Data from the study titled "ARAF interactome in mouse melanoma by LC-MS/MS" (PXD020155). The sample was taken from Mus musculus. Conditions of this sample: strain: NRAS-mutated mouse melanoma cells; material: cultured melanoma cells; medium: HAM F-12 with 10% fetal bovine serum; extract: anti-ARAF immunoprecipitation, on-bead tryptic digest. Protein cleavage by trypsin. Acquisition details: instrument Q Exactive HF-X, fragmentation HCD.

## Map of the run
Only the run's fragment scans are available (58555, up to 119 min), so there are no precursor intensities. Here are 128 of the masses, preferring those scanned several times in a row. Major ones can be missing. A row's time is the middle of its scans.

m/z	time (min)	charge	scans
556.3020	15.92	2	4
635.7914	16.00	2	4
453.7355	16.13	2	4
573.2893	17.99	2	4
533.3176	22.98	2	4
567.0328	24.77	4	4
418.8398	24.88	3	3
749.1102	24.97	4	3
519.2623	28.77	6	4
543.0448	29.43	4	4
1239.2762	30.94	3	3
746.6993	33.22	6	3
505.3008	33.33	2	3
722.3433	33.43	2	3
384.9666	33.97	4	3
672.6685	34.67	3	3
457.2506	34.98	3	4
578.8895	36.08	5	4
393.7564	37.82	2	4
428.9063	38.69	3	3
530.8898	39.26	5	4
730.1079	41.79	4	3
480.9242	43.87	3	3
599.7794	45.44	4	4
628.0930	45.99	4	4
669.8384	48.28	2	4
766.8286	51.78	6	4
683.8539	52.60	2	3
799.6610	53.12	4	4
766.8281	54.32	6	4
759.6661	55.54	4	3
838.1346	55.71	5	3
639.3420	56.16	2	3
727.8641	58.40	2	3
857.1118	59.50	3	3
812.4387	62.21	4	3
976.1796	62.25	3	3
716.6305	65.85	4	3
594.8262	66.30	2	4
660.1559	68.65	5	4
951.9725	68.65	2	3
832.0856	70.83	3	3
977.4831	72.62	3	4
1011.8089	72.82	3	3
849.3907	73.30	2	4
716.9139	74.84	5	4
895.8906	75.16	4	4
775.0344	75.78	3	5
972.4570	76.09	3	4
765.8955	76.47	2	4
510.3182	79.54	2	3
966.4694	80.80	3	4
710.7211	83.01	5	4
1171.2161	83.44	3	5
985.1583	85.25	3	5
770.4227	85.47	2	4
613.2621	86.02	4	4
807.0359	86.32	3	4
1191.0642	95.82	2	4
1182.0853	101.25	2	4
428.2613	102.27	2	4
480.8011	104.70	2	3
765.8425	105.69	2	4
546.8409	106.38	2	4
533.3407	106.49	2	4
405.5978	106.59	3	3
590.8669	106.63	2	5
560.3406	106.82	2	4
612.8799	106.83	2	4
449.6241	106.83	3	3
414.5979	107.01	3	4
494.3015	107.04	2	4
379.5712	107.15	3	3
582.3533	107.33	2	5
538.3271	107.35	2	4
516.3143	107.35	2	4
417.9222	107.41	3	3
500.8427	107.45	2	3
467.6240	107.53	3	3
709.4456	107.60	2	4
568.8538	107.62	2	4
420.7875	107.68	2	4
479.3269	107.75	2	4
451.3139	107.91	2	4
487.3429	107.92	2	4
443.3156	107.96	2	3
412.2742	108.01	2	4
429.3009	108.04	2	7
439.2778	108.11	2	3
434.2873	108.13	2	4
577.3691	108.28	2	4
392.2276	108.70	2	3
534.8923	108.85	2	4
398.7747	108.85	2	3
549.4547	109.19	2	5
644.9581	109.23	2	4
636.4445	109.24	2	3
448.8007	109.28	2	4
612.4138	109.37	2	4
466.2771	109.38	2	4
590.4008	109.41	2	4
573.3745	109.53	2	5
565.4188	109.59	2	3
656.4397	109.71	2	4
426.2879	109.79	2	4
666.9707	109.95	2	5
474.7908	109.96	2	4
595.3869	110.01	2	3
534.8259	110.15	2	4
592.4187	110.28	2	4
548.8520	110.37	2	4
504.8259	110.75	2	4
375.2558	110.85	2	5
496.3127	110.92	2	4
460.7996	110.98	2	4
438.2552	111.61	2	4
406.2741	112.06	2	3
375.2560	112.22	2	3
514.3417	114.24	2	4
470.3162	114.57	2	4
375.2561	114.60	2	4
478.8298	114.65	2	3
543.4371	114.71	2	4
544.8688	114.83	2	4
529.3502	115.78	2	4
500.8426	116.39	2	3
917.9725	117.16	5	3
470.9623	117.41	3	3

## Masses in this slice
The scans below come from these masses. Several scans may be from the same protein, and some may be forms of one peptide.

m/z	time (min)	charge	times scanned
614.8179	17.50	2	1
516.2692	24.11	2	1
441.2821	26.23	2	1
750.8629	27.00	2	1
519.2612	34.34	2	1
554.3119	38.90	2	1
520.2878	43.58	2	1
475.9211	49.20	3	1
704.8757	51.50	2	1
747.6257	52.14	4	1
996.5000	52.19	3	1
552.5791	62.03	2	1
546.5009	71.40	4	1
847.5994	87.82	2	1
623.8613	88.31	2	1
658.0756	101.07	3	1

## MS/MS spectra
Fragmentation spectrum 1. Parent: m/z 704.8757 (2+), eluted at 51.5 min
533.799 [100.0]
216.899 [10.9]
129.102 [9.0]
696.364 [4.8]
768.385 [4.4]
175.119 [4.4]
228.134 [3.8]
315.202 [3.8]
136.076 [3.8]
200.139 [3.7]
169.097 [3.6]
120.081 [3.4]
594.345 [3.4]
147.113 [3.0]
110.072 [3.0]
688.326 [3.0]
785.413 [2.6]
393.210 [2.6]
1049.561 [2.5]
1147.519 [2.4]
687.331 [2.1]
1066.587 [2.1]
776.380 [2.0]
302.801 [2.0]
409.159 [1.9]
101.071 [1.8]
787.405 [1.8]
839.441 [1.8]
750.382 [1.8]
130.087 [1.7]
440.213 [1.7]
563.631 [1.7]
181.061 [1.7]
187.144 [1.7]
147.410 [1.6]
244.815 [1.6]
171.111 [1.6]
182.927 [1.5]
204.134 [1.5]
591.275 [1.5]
Annotation: [(175.119, "y1"), (785.413, "y7"), (393.210, "y7(2+)"), (1066.587, "y10"), (533.799, "y10(2+)"), (228.134, "b2"), (440.213, "b4"), (768.385, "y7-NH3"), (1049.561, "y10-NH3"), (200.139, "a2"), (696.364, "precursor-NH3(2+)"), (169.097, "internal PA")]
Top hit: NLDPALPGRWGGR
Chance of being right: 90%
Source protein: Mortality factor 4-like protein 2 (Morf4l2, Q9R0Q4)

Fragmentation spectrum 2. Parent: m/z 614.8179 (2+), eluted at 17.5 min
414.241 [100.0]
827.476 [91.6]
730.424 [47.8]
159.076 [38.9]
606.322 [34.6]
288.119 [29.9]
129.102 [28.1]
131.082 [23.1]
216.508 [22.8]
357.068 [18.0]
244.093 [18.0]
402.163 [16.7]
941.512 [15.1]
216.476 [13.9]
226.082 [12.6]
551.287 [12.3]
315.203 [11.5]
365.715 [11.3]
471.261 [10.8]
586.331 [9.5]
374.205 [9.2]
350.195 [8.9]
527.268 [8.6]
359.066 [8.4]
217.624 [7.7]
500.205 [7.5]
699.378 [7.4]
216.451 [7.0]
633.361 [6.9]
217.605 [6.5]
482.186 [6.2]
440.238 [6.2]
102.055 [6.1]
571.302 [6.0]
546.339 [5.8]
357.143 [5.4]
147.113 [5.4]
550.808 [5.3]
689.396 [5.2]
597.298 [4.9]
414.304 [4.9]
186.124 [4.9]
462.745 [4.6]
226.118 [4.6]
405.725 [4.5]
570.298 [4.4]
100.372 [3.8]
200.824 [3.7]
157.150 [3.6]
Annotation: [(147.113, "y1"), (546.339, "y5"), (633.361, "y6"), (730.424, "y7"), (365.715, "y7(2+)"), (827.476, "y8"), (414.241, "y8(2+)"), (941.512, "y9"), (471.261, "y9(2+)"), (571.302, "y11(2+)"), (159.076, "b2"), (288.119, "b3"), (402.163, "b4"), (129.102, "y1-H2O"), (405.725, "y8-NH3(2+)"), (462.745, "y9-NH3(2+)"), (527.268, "y10-NH3(2+)"), (482.186, "b5-NH3"), (131.082, "a2"), (226.082, "internal EN-H2O"), (244.093, "internal EN"), (102.055, "imm E")]
Top hit: SAENPPSGSVRK
Chance of being right: 99%
Source protein: Mortality factor 4-like protein 2 (Morf4l2, Q9R0Q4)

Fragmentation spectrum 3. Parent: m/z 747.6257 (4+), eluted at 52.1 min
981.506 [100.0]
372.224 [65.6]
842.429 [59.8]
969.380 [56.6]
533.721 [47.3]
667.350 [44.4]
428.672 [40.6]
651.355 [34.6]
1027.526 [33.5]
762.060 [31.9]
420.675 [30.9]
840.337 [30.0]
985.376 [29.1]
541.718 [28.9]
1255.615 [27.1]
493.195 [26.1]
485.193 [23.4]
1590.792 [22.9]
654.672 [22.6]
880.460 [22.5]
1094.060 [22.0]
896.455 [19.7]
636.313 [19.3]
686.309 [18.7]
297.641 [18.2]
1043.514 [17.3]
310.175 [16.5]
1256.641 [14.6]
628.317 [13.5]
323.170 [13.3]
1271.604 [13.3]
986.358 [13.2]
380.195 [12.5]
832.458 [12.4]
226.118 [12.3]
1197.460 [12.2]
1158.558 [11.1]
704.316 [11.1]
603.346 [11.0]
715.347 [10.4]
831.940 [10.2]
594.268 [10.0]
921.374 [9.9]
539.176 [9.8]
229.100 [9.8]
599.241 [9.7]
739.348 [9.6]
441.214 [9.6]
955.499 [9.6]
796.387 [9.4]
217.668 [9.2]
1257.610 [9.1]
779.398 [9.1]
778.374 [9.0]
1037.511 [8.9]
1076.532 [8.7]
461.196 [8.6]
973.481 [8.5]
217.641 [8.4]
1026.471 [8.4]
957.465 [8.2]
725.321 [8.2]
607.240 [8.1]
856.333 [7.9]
Annotation: [(372.224, "y4"), (603.346, "y11(2+)"), (831.940, "y15(2+)"), (981.506, "y18(2+)"), (654.672, "y18(3+)"), (1094.060, "y20(2+)"), (762.060, "y21(3+)"), (461.196, "b6"), (704.316, "b9"), (1026.471, "b12"), (880.460, "y16-H2O(2+)"), (1255.615, "y24-NH3(2+)"), (686.309, "b9-H2O"), (226.118, "internal PAG"), (323.170, "internal PPQ"), (380.195, "internal EHI")]
Top hit: SSGTGASVGPPQPSDQDTLVQRAEHIPAGK
Chance of being right: 60%
Source protein: PDZ and LIM domain protein 5 (Pdlim5, Q8CI51), if the peptide is right
Likely interfering peptide: RGHNEM(ox)DEPMFTQPLMYK [z=3] - y2 310.175, y3 441.214, y5 651.355, b7 856.333, b8 985.376, y8 1027.526

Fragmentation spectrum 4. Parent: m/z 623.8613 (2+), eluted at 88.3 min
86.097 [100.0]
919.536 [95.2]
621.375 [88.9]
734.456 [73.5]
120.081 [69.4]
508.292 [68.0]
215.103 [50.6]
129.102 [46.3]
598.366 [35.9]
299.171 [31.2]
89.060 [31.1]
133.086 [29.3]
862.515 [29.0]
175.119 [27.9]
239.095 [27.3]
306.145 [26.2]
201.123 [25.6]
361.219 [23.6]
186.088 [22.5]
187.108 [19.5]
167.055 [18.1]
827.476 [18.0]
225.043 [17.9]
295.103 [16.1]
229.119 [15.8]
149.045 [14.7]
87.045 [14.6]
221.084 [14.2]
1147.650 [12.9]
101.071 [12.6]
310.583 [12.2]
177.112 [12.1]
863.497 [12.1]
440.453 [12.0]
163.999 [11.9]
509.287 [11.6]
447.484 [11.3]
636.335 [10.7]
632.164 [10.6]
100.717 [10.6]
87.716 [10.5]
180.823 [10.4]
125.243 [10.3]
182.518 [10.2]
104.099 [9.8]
Annotation: none
Top hit: none found

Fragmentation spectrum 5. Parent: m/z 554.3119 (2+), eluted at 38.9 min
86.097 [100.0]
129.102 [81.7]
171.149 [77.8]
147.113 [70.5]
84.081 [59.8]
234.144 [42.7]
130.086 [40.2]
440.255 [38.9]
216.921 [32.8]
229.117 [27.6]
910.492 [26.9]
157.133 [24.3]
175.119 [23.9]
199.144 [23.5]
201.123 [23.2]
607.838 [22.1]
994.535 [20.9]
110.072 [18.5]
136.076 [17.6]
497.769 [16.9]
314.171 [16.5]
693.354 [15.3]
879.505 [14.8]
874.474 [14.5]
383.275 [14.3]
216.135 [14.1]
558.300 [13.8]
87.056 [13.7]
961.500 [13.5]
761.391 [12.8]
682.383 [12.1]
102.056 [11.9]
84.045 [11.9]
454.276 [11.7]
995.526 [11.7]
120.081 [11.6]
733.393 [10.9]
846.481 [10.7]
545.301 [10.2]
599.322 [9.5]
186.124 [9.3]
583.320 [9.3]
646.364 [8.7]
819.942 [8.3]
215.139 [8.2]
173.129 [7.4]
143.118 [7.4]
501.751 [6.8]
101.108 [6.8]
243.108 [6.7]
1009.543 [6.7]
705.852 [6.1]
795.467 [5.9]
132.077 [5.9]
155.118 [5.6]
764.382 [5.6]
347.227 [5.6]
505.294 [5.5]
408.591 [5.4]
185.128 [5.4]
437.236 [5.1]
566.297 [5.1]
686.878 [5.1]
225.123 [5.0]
Annotation: [(147.113, "y1"), (234.144, "y2"), (347.227, "y3"), (505.294, "y5"), (879.505, "y8"), (440.255, "y8(2+)"), (994.535, "y9"), (497.769, "y9(2+)"), (229.117, "b2"), (761.391, "b7"), (874.474, "b8"), (961.500, "b9"), (129.102, "y1-H2O"), (130.086, "y1-NH3"), (216.135, "y2-H2O"), (201.123, "a2"), (733.393, "a7"), (846.481, "a8"), (545.301, "precursor-H2O(2+)"), (84.081, "imm K-NH3"), (86.097, "imm L/I"), (101.108, "imm K"), (120.081, "imm F")]
Top hit: IDAFRASLSK
Chance of being right: 99%
Source protein: Phosphoglycerate kinase 1 (Pgk1, P09411)

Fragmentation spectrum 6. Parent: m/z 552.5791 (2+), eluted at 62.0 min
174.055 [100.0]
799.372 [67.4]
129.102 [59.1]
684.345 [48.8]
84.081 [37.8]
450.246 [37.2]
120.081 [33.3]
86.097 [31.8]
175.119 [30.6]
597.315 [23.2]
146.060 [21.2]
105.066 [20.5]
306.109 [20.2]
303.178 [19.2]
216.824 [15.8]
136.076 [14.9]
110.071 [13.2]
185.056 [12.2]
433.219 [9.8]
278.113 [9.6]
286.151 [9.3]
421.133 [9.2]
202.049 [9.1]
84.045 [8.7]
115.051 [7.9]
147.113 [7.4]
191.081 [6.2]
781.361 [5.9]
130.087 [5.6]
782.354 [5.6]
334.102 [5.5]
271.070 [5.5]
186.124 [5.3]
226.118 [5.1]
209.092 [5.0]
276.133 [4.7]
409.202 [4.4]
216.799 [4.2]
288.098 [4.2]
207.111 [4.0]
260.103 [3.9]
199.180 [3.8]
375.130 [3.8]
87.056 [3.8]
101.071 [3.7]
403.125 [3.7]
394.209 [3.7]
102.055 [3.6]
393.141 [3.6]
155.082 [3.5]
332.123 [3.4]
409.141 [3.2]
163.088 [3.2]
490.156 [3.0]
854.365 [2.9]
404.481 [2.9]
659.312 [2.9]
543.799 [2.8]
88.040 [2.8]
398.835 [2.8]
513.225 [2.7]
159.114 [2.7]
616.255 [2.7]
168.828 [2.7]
Annotation: none
Top hit: not identified

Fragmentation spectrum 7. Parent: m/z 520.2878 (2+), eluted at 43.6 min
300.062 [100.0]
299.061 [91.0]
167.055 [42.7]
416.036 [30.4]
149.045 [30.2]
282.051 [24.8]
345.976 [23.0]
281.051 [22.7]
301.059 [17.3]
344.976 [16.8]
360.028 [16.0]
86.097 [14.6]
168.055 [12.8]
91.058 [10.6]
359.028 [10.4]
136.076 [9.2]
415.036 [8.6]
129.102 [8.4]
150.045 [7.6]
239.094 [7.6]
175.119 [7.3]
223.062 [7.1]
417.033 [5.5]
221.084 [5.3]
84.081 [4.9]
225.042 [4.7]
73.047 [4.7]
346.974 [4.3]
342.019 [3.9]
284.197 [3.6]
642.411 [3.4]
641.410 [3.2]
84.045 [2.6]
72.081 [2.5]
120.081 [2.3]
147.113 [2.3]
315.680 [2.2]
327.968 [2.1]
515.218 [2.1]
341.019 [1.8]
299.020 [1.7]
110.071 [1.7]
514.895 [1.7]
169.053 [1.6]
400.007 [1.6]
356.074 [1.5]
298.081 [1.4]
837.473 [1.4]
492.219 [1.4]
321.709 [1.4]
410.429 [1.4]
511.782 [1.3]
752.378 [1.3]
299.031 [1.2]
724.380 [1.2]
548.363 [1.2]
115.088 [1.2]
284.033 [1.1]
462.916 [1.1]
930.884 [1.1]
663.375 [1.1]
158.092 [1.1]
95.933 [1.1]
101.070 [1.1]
Annotation: [(175.119, "y1"), (548.363, "y4"), (663.375, "y5"), (492.219, "b4"), (752.378, "b6"), (158.092, "y1-NH3"), (724.380, "a6"), (511.782, "precursor-NH3(2+)"), (86.097, "imm L/I"), (120.081, "imm F"), (136.076, "imm Y")]
Top hit: YGRDFLLR
Chance of being right: 55%
Source protein: Protein angel homolog 1 (Angel1, Q8VCU0), if the peptide is right

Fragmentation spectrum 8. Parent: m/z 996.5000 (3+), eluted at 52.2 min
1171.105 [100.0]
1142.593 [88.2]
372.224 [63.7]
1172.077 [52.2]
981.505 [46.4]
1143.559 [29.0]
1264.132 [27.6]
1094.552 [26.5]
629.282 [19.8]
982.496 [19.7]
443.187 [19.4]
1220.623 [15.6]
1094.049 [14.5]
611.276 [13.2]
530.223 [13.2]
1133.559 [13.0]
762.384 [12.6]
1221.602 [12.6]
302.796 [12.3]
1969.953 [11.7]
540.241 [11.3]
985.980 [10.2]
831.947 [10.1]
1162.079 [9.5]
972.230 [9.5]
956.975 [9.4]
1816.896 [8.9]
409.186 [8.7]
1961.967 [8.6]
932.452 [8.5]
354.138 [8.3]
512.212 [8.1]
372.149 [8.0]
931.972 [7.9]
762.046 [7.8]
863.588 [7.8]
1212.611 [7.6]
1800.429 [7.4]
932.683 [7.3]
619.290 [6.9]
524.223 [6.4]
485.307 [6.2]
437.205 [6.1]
Annotation: [(372.224, "y4"), (485.307, "y5"), (831.947, "y15(2+)"), (1961.967, "y18"), (981.505, "y18(2+)"), (1094.049, "y20(2+)"), (1142.593, "y21(2+)"), (1171.105, "y22(2+)"), (1220.623, "y23(2+)"), (1264.132, "y24(2+)"), (1162.079, "y22-H2O(2+)"), (372.149, "b5-H2O"), (443.187, "b6-H2O"), (530.223, "b7-H2O"), (629.282, "b8-H2O"), (1094.552, "y20(2+) isotope")]
Top hit: SSGTGASVGPPQPSDQDTLVQRAEHIPAGK
Chance of being right: 90%
Source protein: PDZ and LIM domain protein 5 (Pdlim5, Q8CI51)

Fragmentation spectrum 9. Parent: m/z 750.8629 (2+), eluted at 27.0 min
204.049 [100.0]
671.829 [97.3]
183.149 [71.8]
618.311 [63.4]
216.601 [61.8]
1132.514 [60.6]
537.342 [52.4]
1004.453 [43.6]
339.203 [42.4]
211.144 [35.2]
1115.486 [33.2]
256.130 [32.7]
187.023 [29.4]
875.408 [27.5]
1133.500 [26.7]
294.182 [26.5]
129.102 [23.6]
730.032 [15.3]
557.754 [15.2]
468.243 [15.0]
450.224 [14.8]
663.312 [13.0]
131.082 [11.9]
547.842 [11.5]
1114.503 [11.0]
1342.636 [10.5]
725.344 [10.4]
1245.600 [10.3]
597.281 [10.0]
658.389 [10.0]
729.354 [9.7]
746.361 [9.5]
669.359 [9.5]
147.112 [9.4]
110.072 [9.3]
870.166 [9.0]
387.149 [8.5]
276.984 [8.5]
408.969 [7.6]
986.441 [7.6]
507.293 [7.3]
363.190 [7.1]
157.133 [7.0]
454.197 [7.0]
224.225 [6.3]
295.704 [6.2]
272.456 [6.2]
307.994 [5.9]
Annotation: [(147.112, "y1"), (363.190, "y3"), (450.224, "y4"), (618.311, "y6"), (746.361, "y7"), (875.408, "y8"), (1004.453, "y9"), (1132.514, "y10"), (1245.600, "y11"), (1342.636, "y12"), (671.829, "y12(2+)"), (256.130, "b3"), (129.102, "y1-H2O"), (729.354, "y7-NH3"), (986.441, "y9-H2O"), (1114.503, "y10-H2O"), (1115.486, "y10-NH3"), (557.754, "y10-H2O(2+)"), (663.312, "y12-NH3(2+)"), (131.082, "a2"), (183.149, "internal PI-CO"), (211.144, "internal PI"), (339.203, "internal PIQ"), (387.149, "internal QEE"), (468.243, "internal PIQE"), (725.344, "internal PIQEEQ")]
Top hit: SAPIQEEQPASSEK
Chance of being right: 99%
Source protein: Spermatogenesis-associated serine-rich protein 2 (Spats2, Q8K1N4)

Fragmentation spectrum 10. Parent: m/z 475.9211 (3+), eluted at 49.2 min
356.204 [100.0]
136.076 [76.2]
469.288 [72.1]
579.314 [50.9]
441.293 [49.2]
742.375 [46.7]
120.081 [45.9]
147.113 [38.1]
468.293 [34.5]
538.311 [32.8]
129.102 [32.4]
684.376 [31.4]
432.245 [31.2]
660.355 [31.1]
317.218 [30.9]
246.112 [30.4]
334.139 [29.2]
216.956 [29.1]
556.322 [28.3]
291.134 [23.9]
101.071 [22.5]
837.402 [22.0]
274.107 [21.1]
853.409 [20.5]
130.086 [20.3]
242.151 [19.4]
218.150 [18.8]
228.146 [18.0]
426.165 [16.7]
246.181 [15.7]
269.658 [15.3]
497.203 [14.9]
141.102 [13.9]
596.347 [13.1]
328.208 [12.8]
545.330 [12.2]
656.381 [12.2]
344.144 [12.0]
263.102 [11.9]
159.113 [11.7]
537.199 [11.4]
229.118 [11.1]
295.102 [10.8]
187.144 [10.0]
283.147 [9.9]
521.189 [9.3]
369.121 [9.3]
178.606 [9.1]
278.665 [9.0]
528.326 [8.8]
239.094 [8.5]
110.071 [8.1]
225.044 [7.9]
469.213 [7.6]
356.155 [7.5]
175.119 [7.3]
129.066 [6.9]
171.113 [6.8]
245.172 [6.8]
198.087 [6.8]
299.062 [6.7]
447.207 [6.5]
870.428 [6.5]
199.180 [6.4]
Annotation: [(147.113, "y1"), (246.181, "y2"), (317.218, "y3"), (159.113, "y3(2+)"), (432.245, "y4"), (579.314, "y5"), (742.375, "y6"), (870.428, "y7"), (228.146, "b2"), (356.204, "b3"), (178.606, "b3(2+)"), (469.288, "b4"), (556.322, "b5"), (278.665, "b5(2+)"), (684.376, "b6"), (129.102, "y1-H2O"), (130.086, "y1-NH3"), (853.409, "y7-NH3"), (538.311, "b5-H2O"), (269.658, "b5-H2O(2+)"), (328.208, "a3"), (441.293, "a4"), (528.326, "a5"), (656.381, "a6"), (171.113, "internal AV"), (242.151, "internal QL"), (263.102, "internal FD"), (334.139, "internal FDA"), (426.165, "internal YFD"), (497.203, "internal YFDA"), (101.071, "imm Q"), (120.081, "imm F"), (136.076, "imm Y")]
Top hit: RAQLSQYFDAVK
Chance of being right: 99%
Source protein: WW domain-binding protein 11 (Wbp11, Q923D5)

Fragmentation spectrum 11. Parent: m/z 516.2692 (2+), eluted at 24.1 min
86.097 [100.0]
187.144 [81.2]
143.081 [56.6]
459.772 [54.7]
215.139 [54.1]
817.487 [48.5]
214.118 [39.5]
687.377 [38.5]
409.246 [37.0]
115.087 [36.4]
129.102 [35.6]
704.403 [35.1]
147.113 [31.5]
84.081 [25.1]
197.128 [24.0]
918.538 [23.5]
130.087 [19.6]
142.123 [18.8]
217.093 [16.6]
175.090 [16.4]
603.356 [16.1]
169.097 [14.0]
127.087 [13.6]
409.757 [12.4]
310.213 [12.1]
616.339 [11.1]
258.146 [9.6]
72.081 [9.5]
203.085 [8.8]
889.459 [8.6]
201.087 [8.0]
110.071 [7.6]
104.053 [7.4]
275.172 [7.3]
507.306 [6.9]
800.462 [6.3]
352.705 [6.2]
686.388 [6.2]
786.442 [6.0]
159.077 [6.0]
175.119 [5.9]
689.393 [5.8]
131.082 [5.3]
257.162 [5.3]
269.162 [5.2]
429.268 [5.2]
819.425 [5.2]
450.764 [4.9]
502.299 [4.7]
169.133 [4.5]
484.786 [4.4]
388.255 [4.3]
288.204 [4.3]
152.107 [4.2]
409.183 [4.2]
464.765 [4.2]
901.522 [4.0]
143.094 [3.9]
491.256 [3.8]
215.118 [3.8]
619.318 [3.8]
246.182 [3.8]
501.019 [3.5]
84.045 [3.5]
Annotation: [(147.113, "y1"), (275.172, "y2"), (388.255, "y3"), (502.299, "y4"), (616.339, "y5"), (687.377, "y6"), (889.459, "y8"), (143.081, "b2"), (214.118, "b3"), (129.102, "y1-H2O"), (130.087, "y1-NH3"), (257.162, "y2-H2O"), (258.146, "y2-NH3"), (115.087, "a2"), (84.045, "imm Q-NH3"), (84.081, "imm K-NH3"), (86.097, "imm L/I"), (104.053, "imm M")]
Top hit: AAAMANNLQK
Chance of being right: 99%
Source protein: RNA-binding protein 39 (Rbm39, Q8VH51)

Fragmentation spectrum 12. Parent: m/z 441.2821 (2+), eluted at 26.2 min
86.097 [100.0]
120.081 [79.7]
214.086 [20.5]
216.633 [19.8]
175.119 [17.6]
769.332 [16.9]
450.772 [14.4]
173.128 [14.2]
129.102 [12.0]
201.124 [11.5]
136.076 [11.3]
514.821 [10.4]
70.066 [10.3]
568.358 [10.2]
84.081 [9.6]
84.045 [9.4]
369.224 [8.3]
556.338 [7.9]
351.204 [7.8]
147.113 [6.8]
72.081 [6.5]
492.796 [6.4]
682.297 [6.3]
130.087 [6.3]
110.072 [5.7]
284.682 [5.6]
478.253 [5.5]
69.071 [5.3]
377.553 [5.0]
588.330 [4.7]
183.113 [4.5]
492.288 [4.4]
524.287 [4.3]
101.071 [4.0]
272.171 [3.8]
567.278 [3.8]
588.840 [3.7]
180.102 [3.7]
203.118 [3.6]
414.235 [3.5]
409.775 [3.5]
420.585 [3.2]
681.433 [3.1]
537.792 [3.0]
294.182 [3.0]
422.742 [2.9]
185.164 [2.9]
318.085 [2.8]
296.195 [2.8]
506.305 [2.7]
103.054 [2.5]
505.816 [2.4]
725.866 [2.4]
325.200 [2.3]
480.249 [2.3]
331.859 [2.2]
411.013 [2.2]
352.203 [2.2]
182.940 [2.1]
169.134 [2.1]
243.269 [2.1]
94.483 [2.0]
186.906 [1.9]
Annotation: none
Top hit: unassigned

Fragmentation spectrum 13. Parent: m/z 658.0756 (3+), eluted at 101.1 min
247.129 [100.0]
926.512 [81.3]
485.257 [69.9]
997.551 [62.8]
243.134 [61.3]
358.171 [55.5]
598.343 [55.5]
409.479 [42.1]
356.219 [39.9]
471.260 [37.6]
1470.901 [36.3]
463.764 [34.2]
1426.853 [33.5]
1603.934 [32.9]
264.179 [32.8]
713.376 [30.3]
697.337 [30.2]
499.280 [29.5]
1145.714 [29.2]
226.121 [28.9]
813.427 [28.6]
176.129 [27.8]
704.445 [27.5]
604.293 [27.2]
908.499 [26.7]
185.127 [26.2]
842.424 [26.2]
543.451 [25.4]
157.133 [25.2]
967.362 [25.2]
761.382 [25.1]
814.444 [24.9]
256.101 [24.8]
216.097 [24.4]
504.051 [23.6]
Annotation: none
Top hit: not identified

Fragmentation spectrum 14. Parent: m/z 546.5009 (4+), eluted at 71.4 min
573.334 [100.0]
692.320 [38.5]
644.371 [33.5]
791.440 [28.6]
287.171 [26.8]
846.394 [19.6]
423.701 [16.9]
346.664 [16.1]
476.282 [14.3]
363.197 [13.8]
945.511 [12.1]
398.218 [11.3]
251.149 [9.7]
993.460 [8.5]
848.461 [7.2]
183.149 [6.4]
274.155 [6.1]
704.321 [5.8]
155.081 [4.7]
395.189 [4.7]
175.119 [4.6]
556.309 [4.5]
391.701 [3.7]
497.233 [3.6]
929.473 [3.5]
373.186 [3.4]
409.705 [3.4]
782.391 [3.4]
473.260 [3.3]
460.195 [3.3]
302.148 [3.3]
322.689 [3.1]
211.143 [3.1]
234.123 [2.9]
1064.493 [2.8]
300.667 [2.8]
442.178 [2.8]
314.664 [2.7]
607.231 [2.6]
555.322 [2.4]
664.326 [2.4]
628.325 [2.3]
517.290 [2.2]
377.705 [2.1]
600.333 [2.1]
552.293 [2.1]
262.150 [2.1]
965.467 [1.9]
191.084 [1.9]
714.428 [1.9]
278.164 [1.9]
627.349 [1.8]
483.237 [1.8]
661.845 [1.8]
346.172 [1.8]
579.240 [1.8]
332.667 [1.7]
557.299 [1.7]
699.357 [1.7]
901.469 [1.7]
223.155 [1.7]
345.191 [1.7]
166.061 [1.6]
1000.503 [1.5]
Annotation: none
Top hit: no peptide assigned

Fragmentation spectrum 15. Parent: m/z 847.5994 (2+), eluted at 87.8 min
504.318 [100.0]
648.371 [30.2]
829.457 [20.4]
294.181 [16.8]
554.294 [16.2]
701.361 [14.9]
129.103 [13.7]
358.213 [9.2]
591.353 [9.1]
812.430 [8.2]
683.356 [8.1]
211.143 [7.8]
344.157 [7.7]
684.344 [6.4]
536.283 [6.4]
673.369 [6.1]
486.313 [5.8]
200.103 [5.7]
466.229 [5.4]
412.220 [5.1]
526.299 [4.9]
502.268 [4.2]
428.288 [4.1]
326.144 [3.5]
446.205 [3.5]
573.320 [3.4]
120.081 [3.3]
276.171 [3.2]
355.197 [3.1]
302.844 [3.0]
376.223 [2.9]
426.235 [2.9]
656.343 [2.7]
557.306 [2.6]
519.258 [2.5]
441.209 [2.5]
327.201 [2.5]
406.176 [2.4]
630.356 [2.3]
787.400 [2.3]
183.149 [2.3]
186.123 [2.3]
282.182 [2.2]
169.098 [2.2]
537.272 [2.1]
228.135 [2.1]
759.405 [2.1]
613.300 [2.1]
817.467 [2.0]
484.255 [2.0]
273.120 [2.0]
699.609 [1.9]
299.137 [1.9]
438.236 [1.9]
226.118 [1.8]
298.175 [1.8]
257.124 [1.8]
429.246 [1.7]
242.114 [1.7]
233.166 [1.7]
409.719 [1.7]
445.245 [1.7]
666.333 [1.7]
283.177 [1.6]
Annotation: none
Top hit: no confident match

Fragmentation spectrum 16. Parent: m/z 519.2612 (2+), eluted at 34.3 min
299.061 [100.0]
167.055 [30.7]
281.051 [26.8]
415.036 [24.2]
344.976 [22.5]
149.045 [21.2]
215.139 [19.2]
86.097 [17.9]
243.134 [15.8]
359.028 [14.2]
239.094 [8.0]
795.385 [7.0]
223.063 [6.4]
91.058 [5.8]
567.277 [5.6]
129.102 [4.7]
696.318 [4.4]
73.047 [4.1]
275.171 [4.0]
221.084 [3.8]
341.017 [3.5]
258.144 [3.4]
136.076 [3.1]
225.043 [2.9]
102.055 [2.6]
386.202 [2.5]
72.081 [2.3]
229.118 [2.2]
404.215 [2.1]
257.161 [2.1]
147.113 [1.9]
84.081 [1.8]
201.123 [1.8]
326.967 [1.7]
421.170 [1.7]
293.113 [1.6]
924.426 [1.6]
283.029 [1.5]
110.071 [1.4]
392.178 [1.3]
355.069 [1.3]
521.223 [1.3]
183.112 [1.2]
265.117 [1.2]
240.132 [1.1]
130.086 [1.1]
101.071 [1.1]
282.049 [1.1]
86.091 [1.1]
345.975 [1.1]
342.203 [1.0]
Annotation: [(147.113, "y1"), (275.171, "y2"), (404.215, "y3"), (567.277, "y4"), (696.318, "y5"), (795.385, "y6"), (924.426, "y7"), (243.134, "b2"), (342.203, "b3"), (129.102, "y1-H2O"), (130.086, "y1-NH3"), (257.161, "y2-H2O"), (258.144, "y2-NH3"), (386.202, "y3-H2O"), (215.139, "a2"), (392.178, "internal VEY"), (421.170, "internal YEQ"), (521.223, "internal EVEY"), (72.081, "imm V"), (84.081, "imm K-NH3"), (86.097, "imm L/I"), (101.071, "imm Q"), (102.055, "imm E"), (136.076, "imm Y")]
Top hit: LEVEYEQK
Chance of being right: 99%
Source protein: WW domain-binding protein 11 (Wbp11, Q923D5)

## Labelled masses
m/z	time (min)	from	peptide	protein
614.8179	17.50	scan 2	SAENPPSGSVRK	Morf4l2
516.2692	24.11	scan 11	AAAMANNLQK	Rbm39
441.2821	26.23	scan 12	unlabelled	-
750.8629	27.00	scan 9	SAPIQEEQPASSEK	Spats2
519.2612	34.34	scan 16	LEVEYEQK	Wbp11
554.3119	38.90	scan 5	IDAFRASLSK	Pgk1
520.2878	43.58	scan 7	YGRDFLLR (uncertain)	Angel1, if the peptide is right
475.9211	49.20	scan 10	RAQLSQYFDAVK	Wbp11
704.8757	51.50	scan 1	NLDPALPGRWGGR	Morf4l2
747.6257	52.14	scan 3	SSGTGASVGPPQPSDQDTLVQRAEHIPAGK (uncertain)	Pdlim5, if the peptide is right
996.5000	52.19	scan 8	SSGTGASVGPPQPSDQDTLVQRAEHIPAGK	Pdlim5
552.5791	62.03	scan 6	unlabelled	-
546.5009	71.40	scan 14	unlabelled	-
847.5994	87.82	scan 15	unlabelled	-
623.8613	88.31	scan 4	unlabelled	-
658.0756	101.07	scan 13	unlabelled	-

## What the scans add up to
- Scans 1 and 2: 2 peptides of Mortality factor 4-like protein 2 (Morf4l2, Q9R0Q4). These scans cover residues 50-74 of its 288 residues.
- Scans 10 and 16: 2 peptides of WW domain-binding protein 11 (Wbp11, Q923D5). These scans cover residues 110-129 of its 641 residues.